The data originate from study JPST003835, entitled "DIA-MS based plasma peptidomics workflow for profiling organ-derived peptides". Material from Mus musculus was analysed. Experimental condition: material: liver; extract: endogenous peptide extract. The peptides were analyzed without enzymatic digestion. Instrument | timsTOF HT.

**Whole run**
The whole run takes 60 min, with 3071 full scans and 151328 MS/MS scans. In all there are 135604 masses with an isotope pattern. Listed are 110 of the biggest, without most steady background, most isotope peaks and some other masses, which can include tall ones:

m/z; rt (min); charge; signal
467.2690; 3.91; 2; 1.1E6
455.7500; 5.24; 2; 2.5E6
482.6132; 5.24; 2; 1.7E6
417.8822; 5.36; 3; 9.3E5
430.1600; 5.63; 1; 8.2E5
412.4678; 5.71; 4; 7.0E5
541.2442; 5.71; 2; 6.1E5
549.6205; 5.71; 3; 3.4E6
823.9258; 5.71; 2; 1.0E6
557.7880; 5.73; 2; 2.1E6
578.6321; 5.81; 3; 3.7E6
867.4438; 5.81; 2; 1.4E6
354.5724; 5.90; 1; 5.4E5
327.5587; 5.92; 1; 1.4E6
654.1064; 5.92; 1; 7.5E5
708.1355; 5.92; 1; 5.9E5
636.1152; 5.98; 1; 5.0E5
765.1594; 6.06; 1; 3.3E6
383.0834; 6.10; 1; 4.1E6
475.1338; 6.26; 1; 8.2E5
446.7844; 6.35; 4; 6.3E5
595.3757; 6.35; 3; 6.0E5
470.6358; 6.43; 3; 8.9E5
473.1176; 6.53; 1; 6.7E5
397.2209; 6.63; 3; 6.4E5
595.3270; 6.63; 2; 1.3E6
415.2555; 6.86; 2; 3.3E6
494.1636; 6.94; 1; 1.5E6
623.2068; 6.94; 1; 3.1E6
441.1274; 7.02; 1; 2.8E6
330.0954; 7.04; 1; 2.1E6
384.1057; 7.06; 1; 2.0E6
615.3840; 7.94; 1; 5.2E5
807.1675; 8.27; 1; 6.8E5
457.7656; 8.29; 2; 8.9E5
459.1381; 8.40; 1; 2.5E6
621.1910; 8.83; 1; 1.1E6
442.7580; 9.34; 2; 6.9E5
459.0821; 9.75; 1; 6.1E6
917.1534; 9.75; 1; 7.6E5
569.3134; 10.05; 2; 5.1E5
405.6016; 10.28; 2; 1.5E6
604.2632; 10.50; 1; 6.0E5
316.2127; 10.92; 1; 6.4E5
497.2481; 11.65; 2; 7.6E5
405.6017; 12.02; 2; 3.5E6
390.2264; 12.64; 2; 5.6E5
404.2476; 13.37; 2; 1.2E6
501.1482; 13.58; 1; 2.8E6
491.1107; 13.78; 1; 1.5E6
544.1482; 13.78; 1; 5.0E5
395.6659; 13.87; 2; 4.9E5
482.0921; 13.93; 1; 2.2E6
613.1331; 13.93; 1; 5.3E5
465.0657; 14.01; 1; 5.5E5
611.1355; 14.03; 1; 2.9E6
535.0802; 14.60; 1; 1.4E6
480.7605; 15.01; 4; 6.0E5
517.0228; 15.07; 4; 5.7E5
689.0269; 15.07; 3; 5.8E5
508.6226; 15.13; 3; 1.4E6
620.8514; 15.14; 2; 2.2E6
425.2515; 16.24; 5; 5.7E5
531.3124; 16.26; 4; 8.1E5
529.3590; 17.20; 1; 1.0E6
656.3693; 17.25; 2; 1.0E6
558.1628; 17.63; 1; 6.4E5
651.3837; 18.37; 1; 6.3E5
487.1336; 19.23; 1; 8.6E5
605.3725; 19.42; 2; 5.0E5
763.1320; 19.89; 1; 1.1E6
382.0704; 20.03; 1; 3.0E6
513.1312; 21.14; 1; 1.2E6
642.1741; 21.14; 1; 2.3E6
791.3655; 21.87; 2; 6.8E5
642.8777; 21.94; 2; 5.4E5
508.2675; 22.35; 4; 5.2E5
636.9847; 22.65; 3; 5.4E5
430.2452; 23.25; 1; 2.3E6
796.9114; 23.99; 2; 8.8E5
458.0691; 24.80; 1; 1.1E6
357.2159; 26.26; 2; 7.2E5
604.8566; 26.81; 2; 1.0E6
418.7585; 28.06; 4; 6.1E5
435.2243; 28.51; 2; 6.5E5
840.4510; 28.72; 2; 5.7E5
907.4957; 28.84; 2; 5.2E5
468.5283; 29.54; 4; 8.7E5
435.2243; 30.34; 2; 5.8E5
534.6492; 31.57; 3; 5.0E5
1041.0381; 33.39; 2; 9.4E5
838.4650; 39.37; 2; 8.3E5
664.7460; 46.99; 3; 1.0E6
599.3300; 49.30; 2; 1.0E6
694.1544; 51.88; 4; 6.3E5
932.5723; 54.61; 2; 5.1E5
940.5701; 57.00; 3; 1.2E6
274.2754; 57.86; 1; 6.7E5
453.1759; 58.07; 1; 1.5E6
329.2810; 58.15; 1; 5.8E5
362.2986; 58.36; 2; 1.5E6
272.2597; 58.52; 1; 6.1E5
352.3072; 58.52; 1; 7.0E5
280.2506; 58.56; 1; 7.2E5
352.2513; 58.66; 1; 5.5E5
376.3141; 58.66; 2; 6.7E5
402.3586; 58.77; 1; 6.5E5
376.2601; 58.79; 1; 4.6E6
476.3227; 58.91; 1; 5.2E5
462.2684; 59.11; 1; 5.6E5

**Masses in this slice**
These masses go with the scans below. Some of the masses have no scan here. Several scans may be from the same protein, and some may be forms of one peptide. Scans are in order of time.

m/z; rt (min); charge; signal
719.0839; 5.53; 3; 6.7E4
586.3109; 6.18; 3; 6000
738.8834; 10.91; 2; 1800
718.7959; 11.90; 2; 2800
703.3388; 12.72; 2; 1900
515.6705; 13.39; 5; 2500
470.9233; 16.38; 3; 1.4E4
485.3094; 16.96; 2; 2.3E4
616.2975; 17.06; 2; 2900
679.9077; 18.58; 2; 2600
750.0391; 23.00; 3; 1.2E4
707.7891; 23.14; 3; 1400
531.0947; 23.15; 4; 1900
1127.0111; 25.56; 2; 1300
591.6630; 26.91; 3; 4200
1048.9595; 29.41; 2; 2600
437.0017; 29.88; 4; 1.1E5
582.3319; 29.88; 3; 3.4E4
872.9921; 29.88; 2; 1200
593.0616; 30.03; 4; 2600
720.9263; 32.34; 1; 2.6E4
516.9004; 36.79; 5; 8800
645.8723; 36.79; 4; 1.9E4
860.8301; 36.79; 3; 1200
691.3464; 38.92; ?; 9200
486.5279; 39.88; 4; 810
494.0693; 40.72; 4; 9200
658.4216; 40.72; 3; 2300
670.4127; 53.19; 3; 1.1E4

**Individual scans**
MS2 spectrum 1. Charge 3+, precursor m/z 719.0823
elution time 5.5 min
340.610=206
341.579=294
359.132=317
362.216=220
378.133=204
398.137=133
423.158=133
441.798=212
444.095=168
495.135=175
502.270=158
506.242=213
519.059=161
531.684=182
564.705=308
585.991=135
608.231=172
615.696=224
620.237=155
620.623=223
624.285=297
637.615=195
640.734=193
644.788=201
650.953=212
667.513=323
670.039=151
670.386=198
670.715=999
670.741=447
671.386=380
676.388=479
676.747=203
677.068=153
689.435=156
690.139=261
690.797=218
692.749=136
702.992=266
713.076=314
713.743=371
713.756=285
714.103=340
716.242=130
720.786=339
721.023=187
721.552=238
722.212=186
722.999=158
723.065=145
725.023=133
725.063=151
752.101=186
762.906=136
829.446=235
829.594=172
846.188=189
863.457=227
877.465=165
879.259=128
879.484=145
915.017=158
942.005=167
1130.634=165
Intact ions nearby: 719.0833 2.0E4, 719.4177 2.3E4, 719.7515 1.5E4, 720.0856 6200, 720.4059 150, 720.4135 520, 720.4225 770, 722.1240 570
First choice: GIRAKRAKEAAEQDVEKKK (weak, 60%)
From: Large ribosomal subunit protein eL13 (Rpl13, P47963), if the peptide is right
What each peak is:
- y8^2, 502.270
- parent-H2O^3, 713.076
- b14^2, 762.906
- y15^2, 879.484
- y16^2, 915.017

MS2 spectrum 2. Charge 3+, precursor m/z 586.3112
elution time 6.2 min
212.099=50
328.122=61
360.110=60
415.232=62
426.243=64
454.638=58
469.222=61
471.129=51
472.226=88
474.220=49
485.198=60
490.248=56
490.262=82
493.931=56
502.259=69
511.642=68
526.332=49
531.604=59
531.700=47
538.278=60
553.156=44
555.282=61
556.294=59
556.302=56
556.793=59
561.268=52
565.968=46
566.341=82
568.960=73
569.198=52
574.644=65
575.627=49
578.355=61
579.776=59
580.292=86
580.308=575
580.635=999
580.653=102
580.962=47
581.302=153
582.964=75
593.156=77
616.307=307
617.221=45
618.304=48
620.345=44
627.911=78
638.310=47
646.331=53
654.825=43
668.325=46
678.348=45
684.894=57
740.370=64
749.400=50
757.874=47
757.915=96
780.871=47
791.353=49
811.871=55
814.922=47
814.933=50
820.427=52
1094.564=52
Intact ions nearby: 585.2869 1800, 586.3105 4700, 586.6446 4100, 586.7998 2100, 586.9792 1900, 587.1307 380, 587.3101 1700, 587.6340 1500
First choice: QNFQKPGNVKNSPGNK (strong, 90%)
From: MICOS complex subunit Mic26 (Apoo, Q9DCZ4)
What each peak is:
- y4, 415.232
- y5, 502.259
- y11^2, 556.294
- y11^2 isotope, 556.793
- parent-H2O^3, 580.308
- parent-NH3^3, 580.635
- y6, 616.307
- y12^2, 620.345
- b5, 646.331
- b14-NH3^2, 740.370
- y14-NH3^2, 749.400
- y14^2, 757.915
- y15^2, 814.933
- y11-NH3, 1094.564

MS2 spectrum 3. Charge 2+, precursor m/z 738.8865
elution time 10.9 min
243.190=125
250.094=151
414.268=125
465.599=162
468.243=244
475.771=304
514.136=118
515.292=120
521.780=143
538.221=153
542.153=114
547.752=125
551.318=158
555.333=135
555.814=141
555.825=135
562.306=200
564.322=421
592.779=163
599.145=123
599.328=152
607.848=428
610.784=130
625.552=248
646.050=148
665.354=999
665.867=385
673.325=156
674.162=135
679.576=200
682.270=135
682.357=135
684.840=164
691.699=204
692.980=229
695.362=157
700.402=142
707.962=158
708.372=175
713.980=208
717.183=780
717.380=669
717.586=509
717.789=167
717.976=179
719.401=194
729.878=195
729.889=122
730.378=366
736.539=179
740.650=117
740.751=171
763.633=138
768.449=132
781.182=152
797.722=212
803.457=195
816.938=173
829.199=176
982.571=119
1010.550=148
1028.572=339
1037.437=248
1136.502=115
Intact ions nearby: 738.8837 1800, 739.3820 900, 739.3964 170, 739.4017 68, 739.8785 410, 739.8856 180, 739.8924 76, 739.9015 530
First choice: LKVVSRDETVSDE (very strong, 99%)
From: Cytochrome P450 3A13 (Cyp3a13, Q64464)
What each peak is:
- int KVVS, 414.268
- b10-NH3^2, 555.814
- b10^2, 564.322
- b11-NH3^2, 599.328
- b11^2, 607.848
- b12^2, 665.354
- y12-H2O^2, 673.325
- parent-H2O^2, 729.878
- b9-H2O, 1010.550
- b9, 1028.572
- y9, 1037.437
- y10, 1136.502

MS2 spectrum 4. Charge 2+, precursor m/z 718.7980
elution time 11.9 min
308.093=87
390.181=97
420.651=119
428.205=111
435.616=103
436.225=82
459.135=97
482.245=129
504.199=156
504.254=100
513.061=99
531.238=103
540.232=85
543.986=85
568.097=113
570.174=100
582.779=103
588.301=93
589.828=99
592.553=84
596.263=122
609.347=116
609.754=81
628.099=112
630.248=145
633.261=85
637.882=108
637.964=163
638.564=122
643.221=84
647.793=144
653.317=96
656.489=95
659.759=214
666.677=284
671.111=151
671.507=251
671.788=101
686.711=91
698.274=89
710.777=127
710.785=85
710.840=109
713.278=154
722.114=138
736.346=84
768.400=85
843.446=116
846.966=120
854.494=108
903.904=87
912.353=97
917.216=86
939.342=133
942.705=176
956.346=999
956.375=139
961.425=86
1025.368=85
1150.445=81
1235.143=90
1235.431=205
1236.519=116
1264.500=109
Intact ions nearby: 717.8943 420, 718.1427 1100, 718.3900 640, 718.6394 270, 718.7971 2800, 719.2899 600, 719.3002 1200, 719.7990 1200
First choice: PDTPEGDEDPPNPG (strong, 90%)
From: DNL-type zinc finger protein (Dnlz, Q9D113)
What each peak is:
- b5, 540.232
- y6, 596.263
- b9, 956.346
- b11, 1150.445
- b12, 1264.500

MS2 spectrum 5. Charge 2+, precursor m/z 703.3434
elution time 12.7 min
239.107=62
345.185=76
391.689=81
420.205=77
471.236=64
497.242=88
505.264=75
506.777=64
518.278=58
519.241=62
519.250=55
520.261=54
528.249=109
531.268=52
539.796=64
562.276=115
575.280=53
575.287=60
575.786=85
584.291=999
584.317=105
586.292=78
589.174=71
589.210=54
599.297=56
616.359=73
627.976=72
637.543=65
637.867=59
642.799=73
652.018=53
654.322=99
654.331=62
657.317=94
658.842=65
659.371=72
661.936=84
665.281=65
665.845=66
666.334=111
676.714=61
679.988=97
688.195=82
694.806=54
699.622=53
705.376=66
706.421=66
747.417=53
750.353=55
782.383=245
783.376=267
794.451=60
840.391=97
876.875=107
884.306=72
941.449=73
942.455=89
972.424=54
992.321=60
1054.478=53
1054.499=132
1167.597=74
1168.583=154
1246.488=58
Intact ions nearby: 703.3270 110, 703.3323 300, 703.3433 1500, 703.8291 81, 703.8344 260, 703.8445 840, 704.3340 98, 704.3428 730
First choice: RDTPPSQGTNLYG (strong, 90%)
From: Lysosomal alpha-glucosidase (Gaa, P70699)
What each peak is:
- y2, 239.107
- a3, 345.185
- b7^2, 391.689
- b8^2, 420.205
- b10-NH3^2, 519.241
- b11-H2O^2, 575.287
- b11-NH3^2, 575.786
- b11^2, 584.291
- b6, 654.322
- b12-NH3^2, 657.317
- b7, 782.383
- b10, 1054.499
- b11, 1167.597

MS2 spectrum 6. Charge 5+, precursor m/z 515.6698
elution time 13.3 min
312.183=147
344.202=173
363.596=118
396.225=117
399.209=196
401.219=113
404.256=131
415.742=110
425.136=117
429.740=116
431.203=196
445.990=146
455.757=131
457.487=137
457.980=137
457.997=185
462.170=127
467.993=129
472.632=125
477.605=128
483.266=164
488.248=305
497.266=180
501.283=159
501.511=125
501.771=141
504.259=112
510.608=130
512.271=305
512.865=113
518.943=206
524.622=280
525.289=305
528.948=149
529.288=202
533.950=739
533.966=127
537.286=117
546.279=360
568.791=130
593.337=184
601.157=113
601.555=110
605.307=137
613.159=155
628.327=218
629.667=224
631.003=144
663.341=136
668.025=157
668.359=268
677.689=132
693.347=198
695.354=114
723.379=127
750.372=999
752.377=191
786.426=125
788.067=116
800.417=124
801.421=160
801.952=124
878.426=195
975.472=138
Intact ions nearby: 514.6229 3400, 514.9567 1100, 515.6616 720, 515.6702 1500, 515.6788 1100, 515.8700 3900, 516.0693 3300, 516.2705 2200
First choice: RGPSRMKPFKYNHPQGFFSHR (very strong, 99%)
From: THO complex subunit 5 homolog (Thoc5, Q8BKT7)
What each peak is:
- y2, 312.183
- y3, 399.209
- y7-NH3^2, 431.203
- b8^2, 455.757
- y8^2, 488.248
- parent-NH3^5, 512.271
- b9^2, 529.288
- b13^3, 533.950
- b5-NH3, 537.286
- y4, 546.279
- b10^2, 593.337
- y5, 693.347
- b12-NH3^2, 723.379
- y6, 750.372
- b13^2, 800.417
- y7, 878.426
- y8, 975.472

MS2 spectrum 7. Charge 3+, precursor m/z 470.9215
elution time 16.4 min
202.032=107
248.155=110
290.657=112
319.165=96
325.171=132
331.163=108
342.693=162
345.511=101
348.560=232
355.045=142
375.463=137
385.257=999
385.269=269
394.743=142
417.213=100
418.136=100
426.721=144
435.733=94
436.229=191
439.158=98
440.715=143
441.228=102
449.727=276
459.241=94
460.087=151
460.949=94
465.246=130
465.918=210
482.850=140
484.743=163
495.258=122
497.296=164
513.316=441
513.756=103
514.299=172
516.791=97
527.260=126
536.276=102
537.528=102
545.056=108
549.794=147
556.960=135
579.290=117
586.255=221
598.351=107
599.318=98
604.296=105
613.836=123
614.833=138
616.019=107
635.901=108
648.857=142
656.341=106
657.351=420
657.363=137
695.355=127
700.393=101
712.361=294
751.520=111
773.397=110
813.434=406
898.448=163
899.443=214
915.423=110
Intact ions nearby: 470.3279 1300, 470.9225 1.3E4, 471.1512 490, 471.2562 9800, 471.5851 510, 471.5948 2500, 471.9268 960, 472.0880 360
First choice: PSKPSTGGWQPLR (very strong, 99%)
From: Hydroxyproline dehydrogenase (Prodh2, Q8VCZ9)
What each peak is:
- b6-H2O^2, 290.657
- b7-H2O^2, 319.165
- y3, 385.257
- b9-H2O^2, 440.715
- b9^2, 449.727
- parent-NH3^3, 465.246
- y4, 513.316
- b10^2, 513.756
- y10^2, 549.794
- y11^2, 613.836
- y12^2, 657.351
- b8, 712.361
- y7, 813.434
- b9, 898.448

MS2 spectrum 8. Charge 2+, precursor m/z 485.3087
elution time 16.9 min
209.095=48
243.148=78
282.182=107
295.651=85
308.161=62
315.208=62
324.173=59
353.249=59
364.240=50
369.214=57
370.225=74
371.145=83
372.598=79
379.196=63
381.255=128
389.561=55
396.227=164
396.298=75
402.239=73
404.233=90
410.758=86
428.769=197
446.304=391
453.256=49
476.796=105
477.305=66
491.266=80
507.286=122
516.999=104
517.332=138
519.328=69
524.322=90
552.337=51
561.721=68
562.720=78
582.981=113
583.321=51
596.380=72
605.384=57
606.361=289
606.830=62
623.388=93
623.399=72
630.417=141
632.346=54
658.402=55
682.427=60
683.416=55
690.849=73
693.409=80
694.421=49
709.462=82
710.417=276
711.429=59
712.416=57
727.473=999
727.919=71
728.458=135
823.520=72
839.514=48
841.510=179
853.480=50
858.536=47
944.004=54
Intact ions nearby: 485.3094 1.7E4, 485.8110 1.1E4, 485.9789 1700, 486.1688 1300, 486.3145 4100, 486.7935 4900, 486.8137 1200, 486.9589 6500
First choice: KNPLAVSKI (very strong, 99%)
From: 2-Hydroxyacid oxidase 1 (Hao1, Q9WU19)
What each peak is:
- b2, 243.148
- int PLA, 282.182
- y7^2, 364.240
- int NPLA, 396.227
- b8-H2O^2, 410.758
- y4, 446.304
- parent-NH3^2, 476.796
- b5-NH3, 507.286
- y5, 517.332
- b5, 524.322
- int PLAVSK, 596.380
- b6-H2O, 605.384
- b6-NH3, 606.361
- b6, 623.388
- y6, 630.417
- a7, 682.427
- y7-H2O, 709.462
- b7, 710.417
- y7, 727.473
- y8-H2O, 823.520
- y8, 841.510

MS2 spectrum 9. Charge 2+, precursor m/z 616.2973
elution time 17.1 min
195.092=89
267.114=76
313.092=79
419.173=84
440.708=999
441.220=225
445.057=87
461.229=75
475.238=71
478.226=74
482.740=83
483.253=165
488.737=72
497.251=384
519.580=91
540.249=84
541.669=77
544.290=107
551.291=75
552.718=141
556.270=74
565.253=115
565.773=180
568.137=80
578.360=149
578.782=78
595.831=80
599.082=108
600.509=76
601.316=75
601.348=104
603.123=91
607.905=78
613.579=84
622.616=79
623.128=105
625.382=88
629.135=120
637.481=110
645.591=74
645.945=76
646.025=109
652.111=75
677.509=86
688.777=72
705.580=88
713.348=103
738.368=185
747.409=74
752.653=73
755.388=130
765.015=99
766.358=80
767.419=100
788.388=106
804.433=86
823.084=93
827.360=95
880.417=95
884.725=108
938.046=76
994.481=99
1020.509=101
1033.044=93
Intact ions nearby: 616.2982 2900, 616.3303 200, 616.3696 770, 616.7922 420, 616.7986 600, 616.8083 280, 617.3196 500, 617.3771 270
First choice: THYNLHNLYG (strong, 90%)
From: Lysosomal alpha-glucosidase (Gaa, P70699)
What each peak is:
- b7^2, 440.708
- b8-NH3^2, 488.737
- b8^2, 497.251
- y9^2, 565.773
- b9^2, 578.782
- a6, 738.368
- b6, 766.358
- b7, 880.417

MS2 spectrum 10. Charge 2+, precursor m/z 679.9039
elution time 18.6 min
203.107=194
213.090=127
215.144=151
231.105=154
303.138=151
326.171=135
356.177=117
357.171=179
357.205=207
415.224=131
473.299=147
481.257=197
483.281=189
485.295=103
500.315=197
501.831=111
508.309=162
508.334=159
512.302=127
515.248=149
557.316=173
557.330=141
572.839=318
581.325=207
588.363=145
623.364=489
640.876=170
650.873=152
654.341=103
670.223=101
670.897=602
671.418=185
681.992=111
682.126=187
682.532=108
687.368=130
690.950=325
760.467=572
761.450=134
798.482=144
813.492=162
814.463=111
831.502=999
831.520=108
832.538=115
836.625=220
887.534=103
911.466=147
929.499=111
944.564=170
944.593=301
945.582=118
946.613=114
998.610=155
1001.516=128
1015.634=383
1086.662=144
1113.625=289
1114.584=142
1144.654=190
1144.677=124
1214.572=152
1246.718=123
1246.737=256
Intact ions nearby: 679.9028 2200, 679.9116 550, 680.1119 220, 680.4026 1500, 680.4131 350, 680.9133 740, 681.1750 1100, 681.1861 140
First choice: LTEAIASSRALVK (very strong, 99%)
From: Lysosomal alpha-glucosidase (Gaa, P70699)
What each peak is:
- b3-H2O, 326.171
- b4, 415.224
- y10^2, 508.309
- b11^2, 557.316
- y11^2, 572.839
- b6-H2O, 581.325
- y12^2, 623.364
- parent-H2O^2, 670.897
- y7, 760.467
- y8-H2O, 813.492
- y8-NH3, 814.463
- y8, 831.502
- b9, 929.499
- y9, 944.593
- y10-NH3, 998.610
- y10, 1015.634
- b11, 1113.625
- y11, 1144.677

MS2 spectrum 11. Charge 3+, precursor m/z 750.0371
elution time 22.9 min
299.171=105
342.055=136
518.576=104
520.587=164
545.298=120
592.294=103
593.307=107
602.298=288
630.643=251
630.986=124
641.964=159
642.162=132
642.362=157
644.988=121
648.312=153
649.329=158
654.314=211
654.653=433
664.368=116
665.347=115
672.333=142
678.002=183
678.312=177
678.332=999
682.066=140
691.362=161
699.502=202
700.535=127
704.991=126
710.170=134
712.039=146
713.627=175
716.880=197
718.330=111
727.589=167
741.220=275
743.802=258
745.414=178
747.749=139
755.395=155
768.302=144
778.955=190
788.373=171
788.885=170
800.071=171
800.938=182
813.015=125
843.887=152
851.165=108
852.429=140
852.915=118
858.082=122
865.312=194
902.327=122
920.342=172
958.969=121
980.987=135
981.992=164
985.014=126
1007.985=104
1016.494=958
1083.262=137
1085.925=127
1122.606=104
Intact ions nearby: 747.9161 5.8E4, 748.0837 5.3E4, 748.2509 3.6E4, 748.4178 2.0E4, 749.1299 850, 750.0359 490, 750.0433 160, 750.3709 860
First choice: not identified

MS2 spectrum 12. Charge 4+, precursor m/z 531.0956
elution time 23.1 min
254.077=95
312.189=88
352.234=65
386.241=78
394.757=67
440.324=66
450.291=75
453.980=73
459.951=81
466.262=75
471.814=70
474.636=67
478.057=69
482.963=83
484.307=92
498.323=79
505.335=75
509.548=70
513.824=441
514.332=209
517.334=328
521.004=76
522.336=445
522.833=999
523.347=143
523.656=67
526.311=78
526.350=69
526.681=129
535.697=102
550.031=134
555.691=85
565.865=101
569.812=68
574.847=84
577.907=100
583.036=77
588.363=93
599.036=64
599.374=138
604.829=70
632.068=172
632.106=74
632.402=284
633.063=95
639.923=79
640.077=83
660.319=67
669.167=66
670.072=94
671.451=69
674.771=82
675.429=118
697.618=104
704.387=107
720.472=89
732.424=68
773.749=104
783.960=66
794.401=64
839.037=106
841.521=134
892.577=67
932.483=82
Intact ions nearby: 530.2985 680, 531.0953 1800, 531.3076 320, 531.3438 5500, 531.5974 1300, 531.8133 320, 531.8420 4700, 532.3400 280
First choice: VKVIDKTLVRKNPLAVSKI (strong, 90%)
From: 2-Hydroxyacid oxidase 1 (Hao1, Q9WU19)
What each peak is:
- b4, 440.324
- y5, 517.334
- y16^3, 599.036
- y16^3 isotope, 599.374
- y17^3, 632.068
- b11-NH3^2, 632.402
- y18^3, 674.771
- y8, 841.521

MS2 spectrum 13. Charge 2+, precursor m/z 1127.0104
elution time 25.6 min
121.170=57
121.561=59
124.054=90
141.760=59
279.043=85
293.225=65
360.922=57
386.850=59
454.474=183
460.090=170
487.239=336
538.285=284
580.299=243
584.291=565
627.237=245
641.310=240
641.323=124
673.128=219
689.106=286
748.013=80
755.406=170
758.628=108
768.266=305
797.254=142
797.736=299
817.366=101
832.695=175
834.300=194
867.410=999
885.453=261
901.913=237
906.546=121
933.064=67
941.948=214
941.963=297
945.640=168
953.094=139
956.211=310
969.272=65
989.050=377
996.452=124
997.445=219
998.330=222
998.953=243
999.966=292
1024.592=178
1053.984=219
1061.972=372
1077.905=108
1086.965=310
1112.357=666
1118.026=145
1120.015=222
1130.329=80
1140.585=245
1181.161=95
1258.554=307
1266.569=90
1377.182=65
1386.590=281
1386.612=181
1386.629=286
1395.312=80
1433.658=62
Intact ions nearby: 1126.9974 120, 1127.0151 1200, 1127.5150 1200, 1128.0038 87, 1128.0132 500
First choice: RQVLEEEDEEEPEGPPEEL (strong, 90%)
From: Ubiquinol-cytochrome c reductase complex assembly factor 4 (Uqcc4, Q6RUT7)
What each peak is:
- y4, 487.239
- y5, 584.291
- y6, 641.310
- b6, 755.406
- y8, 867.410
- y9, 996.452
- b11, 1386.612

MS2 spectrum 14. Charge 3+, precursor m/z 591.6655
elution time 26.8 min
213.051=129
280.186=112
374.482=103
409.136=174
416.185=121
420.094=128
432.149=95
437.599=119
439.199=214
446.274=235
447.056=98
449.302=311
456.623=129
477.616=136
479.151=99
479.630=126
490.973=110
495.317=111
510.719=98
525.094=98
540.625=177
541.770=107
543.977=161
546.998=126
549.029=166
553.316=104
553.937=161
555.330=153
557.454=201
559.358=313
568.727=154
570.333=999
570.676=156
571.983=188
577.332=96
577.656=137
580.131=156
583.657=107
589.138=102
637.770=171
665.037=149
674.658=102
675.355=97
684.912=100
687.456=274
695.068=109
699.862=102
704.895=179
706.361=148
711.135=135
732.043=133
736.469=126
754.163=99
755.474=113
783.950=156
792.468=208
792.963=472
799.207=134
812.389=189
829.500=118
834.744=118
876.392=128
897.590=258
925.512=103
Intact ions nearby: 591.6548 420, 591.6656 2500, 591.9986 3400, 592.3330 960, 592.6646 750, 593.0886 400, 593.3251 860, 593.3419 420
First choice: [+42.0106]-M[+15.9949]DTSRVQPIKLARVT (strong, 90%)
From: Small ribosomal subunit protein eS28 (Rps28, P62858)
What each peak is:
- y5^2, 280.186
- y4, 446.274
- y8^2, 449.302
- y12^3, 456.623
- y5, 559.358
- parent-CH4SO^3, 570.333
- y6, 687.456
- y14-NH3^2, 783.950
- y14^2, 792.468
- b7-CH4SO, 812.389
- b7, 876.392
- y8, 897.590

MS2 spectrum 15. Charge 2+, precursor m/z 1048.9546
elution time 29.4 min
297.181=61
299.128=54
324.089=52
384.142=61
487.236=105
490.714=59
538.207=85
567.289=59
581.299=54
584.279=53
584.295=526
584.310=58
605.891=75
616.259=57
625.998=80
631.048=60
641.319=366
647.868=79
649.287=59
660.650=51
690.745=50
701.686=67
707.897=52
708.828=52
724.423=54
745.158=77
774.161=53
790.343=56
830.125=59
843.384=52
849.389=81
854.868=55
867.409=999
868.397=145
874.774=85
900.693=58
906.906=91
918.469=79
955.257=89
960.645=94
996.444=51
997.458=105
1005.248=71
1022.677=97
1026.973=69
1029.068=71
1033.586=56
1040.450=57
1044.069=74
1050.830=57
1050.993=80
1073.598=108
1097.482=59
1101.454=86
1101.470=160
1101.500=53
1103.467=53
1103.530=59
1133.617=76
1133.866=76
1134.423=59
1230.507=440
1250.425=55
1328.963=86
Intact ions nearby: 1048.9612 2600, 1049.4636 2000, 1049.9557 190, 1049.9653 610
Compared with scan 13, the neutral mass is about 156.11 Da lighter. Recurring here: that scan's y4, y5, y6, y8 and y9. Shifted by that mass: scan 13's b11 to 1230.507 (b10 here).
First choice: QVLEEEDEEEPEGPPEEL (strong, 90%)
From: Ubiquinol-cytochrome c reductase complex assembly factor 4 (Uqcc4, Q6RUT7)
What each peak is:
- y4, 487.236
- b5-H2O, 581.299
- y5, 584.295
- y6, 641.319
- b7, 843.384
- y8-H2O, 849.389
- y8, 867.409
- y9, 996.444
- parent-NH3^2, 1040.450
- b9, 1101.454
- b10, 1230.507

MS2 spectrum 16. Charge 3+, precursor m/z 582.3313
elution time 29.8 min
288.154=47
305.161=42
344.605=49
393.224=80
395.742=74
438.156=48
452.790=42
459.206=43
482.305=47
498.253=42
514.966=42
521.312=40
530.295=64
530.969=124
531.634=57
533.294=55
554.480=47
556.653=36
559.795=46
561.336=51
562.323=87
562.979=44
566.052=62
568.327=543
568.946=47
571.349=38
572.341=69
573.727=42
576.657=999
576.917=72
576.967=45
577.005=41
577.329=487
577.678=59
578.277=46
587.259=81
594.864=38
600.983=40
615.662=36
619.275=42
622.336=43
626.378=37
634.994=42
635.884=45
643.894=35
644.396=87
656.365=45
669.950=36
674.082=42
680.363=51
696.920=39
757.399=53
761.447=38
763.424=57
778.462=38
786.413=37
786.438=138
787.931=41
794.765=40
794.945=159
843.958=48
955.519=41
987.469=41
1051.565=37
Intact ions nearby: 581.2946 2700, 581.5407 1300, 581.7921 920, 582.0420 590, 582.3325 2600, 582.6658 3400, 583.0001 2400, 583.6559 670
First choice: [+42.0106]-MERQVLRLRQAFR (strong, 90%)
From: Aldehyde dehydrogenase family 3 member A2 (Aldh3a2, P47740)
What each peak is:
- y2-NH3, 305.161
- y3, 393.224
- y6^2, 395.742
- b3, 459.206
- y9-NH3^2, 571.349
- parent-NH3^3, 576.657
- b4, 587.259
- y10^2, 643.894
- b7, 955.519
- b8-NH3, 1051.565

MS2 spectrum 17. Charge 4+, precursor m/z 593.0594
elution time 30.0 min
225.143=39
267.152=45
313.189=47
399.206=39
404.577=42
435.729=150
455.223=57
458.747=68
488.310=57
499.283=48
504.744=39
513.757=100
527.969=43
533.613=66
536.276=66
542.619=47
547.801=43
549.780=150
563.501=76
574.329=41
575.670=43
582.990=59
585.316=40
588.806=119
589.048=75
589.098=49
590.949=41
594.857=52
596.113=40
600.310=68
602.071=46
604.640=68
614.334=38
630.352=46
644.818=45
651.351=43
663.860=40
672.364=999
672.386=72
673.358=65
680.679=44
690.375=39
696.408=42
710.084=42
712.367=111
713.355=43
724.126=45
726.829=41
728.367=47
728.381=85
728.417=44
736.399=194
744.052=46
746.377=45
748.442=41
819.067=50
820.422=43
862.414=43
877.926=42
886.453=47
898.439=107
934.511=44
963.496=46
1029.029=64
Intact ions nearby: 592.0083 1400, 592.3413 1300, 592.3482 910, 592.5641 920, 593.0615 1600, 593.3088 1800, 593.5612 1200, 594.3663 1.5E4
Relative to scan 7, this peptide measures about 958.47 Da heavier. Recurring here: that scan's b8 and b10^2. Shifted by that mass, divided by the ion's charge: that scan's y10^2 to 1029.029 (y19^2 here).
First choice: PSKPSTGGWQPLRFDGGAFHVK (weak, 60%)
From: Hydroxyproline dehydrogenase (Prodh2, Q8VCZ9), if the peptide is right
What each peak is:
- b3, 313.189
- b10^2, 513.757
- parent-NH3^4, 588.806
- y12-NH3^2, 663.860
- y12^2, 672.364
- b8, 712.367
- y13^2, 736.399
- y16^2, 886.453
- y19^2, 1029.029

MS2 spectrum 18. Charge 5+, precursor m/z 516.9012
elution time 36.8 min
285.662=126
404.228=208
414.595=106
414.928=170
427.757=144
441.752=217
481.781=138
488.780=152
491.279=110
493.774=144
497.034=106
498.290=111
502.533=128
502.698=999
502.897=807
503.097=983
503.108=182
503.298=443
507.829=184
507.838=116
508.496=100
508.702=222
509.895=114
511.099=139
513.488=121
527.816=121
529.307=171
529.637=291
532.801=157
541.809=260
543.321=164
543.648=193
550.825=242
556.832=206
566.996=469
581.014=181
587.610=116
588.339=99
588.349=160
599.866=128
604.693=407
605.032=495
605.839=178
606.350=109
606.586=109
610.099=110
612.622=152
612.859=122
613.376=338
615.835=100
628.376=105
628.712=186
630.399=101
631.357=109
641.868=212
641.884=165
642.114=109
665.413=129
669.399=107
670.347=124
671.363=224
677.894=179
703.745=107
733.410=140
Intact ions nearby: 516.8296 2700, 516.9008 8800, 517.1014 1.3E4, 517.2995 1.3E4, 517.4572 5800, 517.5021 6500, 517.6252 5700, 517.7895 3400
First choice: GARREQALLSQELWRRLLGRTA (strong, 90%)
From: Hydroxyproline dehydrogenase (Prodh2, Q8VCZ9)
What each peak is:
- b5^2, 285.662
- y4, 404.228
- y10^3, 414.595
- b8^2, 441.752
- b9^2, 498.290
- parent-NH3^5, 513.488
- y13^3, 529.307
- y13^3 isotope, 529.637
- b10-H2O^2, 532.801
- b10^2, 541.809
- y14^3, 566.996
- y15^3, 604.693
- y15^3 isotope, 605.032
- b11^2, 605.839
- y6-NH3, 613.376
- y16^3, 628.376
- y16^3 isotope, 628.712
- y6, 630.399

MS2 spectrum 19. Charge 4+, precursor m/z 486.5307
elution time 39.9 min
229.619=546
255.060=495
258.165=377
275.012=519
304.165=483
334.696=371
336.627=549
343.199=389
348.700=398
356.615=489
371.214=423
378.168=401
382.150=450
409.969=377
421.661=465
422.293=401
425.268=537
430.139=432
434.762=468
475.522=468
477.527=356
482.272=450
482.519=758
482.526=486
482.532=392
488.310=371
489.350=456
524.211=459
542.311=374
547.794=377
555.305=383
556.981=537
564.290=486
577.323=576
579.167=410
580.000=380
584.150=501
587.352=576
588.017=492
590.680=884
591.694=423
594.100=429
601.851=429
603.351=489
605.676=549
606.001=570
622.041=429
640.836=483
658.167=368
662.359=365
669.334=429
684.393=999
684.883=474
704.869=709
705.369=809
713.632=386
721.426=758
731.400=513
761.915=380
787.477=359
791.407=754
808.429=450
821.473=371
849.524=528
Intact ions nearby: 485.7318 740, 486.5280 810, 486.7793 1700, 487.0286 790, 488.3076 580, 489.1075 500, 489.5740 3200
First choice: [+42.0106]-MKKFFQEIKADIKFK (strong, 90%)
From: UBX domain-containing protein 6 (Ubxn6, Q99PL6)
What each peak is:
- y7^2, 425.268
- parent-NH3^4, 482.272
- parent-NH3^4 isotope, 482.519
- parent-NH3^4 isotope, 482.526
- b8^2, 547.794
- b4, 577.323
- y14^3, 590.680
- y10-NH3^2, 601.851
- b11^2, 704.869
- b11^2 isotope, 705.369
- y6, 721.426
- y13^2, 821.473
- y7, 849.524

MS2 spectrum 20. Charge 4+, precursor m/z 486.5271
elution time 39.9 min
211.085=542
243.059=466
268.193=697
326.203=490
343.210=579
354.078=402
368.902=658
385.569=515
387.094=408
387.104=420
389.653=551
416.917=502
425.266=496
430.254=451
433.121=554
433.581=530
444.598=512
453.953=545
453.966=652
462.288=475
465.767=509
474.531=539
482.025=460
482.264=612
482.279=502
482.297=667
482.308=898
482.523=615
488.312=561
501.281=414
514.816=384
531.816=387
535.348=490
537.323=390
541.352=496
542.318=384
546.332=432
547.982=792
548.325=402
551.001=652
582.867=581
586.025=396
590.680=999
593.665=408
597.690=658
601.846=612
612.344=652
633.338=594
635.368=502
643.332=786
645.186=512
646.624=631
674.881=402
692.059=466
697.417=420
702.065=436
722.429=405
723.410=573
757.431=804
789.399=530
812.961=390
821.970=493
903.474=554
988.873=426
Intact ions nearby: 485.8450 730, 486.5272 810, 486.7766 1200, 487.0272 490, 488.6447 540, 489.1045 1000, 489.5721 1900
First choice: [+42.0106]-MKKFFQEIKADIKFK (weak, 50%) / SVAGNMLLRAAWRRASLA (very weak, 15%)
The fragments do not clearly separate these candidates.
From: UBX domain-containing protein 6 (Ubxn6, Q99PL6), if the peptide is right
What each peak is (top candidate):
- y7^2, 425.266
- b3, 430.254
- parent-H2O^4, 482.025
- parent-NH3^4, 482.264
- parent-H2O^4 isotope, 482.279
- y9-H2O^2, 537.323
- y9^2, 546.332
- y13^3, 547.982
- y14^3, 590.680
- y10-NH3^2, 601.846
- y11-H2O^2, 674.881
- y12^2, 757.431
- y13-NH3^2, 812.961

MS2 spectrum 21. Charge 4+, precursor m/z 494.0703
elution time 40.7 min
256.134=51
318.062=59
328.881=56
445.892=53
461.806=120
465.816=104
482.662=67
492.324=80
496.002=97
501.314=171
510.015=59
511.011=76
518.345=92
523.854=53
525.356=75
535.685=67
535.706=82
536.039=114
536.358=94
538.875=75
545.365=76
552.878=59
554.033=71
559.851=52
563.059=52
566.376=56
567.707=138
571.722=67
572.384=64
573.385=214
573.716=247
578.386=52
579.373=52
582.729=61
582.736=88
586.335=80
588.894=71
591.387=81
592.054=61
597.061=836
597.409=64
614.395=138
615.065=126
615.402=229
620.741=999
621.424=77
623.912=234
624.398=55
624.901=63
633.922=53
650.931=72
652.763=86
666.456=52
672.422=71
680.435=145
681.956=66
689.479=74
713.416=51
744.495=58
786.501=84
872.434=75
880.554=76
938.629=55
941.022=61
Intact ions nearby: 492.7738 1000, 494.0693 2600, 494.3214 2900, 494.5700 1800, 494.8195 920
First choice: [+42.0106]-AAALARLGLRPVKLVRVQ (strong, 90%)
From: Large ribosomal subunit protein mL53 (Mrpl53, Q9D1H8)
What each peak is:
- b3, 256.134
- y4, 501.314
- y14^3, 535.685
- y15^3, 573.385
- y15^3 isotope, 573.716
- y16^3, 597.061
- y5, 614.395
- y17^3, 620.741
- y11-NH3^2, 624.398
- y11-NH3^2 isotope, 624.901
- b13^2, 680.435
- b15^2, 786.501
- y8, 938.629

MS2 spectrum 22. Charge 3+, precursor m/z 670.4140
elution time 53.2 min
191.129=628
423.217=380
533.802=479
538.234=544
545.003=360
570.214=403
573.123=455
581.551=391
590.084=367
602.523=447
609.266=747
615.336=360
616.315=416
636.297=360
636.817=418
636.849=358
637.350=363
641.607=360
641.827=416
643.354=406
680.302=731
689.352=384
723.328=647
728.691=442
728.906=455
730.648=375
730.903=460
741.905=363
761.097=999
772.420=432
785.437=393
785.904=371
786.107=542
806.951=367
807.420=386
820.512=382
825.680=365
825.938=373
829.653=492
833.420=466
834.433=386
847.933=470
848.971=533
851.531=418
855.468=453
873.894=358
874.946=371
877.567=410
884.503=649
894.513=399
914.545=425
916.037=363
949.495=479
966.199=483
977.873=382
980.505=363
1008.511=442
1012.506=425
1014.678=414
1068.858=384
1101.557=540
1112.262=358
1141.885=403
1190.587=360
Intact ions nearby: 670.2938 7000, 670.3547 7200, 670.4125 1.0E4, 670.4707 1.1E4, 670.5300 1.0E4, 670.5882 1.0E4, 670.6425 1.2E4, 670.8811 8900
First choice: unassigned

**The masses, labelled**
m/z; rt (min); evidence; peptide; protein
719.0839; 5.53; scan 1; GIRAKRAKEAAEQDVEKKK (uncertain); Rpl13, if the peptide is right
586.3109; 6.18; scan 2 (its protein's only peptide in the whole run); QNFQKPGNVKNSPGNK; Apoo (rests on one peptide)
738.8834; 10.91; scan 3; LKVVSRDETVSDE; Cyp3a13
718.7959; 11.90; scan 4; PDTPEGDEDPPNPG; Dnlz
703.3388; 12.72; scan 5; RDTPPSQGTNLYG; Gaa
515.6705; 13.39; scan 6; RGPSRMKPFKYNHPQGFFSHR; Thoc5
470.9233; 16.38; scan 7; PSKPSTGGWQPLR; Prodh2
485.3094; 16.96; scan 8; KNPLAVSKI; Hao1
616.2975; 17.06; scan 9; THYNLHNLYG; Gaa
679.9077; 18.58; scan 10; LTEAIASSRALVK; Gaa
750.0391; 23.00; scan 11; unknown; -
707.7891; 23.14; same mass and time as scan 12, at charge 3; VKVIDKTLVRKNPLAVSKI; Hao1
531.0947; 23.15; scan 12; VKVIDKTLVRKNPLAVSKI; Hao1
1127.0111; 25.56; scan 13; RQVLEEEDEEEPEGPPEEL; Uqcc4
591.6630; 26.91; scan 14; [+42.0106]-M[+15.9949]DTSRVQPIKLARVT; Rps28
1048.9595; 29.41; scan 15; QVLEEEDEEEPEGPPEEL; Uqcc4
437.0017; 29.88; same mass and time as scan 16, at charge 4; [+42.0106]-MERQVLRLRQAFR; Aldh3a2
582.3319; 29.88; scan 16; [+42.0106]-MERQVLRLRQAFR; Aldh3a2
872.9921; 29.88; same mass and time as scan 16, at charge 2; [+42.0106]-MERQVLRLRQAFR; Aldh3a2
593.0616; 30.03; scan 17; PSKPSTGGWQPLRFDGGAFHVK (uncertain); Prodh2, if the peptide is right
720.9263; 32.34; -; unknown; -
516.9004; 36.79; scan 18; GARREQALLSQELWRRLLGRTA; Prodh2
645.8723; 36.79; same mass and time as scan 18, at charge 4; GARREQALLSQELWRRLLGRTA; Prodh2
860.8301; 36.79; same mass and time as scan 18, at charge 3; GARREQALLSQELWRRLLGRTA; Prodh2
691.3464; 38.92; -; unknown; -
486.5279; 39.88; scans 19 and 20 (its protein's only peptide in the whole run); [+42.0106]-MKKFFQEIKADIKFK; Ubxn6 (rests on one peptide)
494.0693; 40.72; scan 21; [+42.0106]-AAALARLGLRPVKLVRVQ; Mrpl53
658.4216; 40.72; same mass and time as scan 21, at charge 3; [+42.0106]-AAALARLGLRPVKLVRVQ; Mrpl53
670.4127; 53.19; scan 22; unknown; -

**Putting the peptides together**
- Scans 5, 9 and 10: 3 peptides of Lysosomal alpha-glucosidase (Gaa, P70699). These scans cover residues 281-293 and 567-589 of its 953 residues.
- Scans 7 and 18: 2 peptides of Hydroxyproline dehydrogenase (Prodh2, Q8VCZ9). These scans cover residues 11-23 and 435-456 of its 456 residues. Scan 17 may belong here too.
- Scans 8 and 12: 2 peptides of 2-Hydroxyacid oxidase 1 (Hao1, Q9WU19). These scans cover residues 352-370 of its 370 residues.
- Scans 13 and 15: 2 peptides of Ubiquinol-cytochrome c reductase complex assembly factor 4 (Uqcc4, Q6RUT7). These scans cover residues 108-126 of its 136 residues.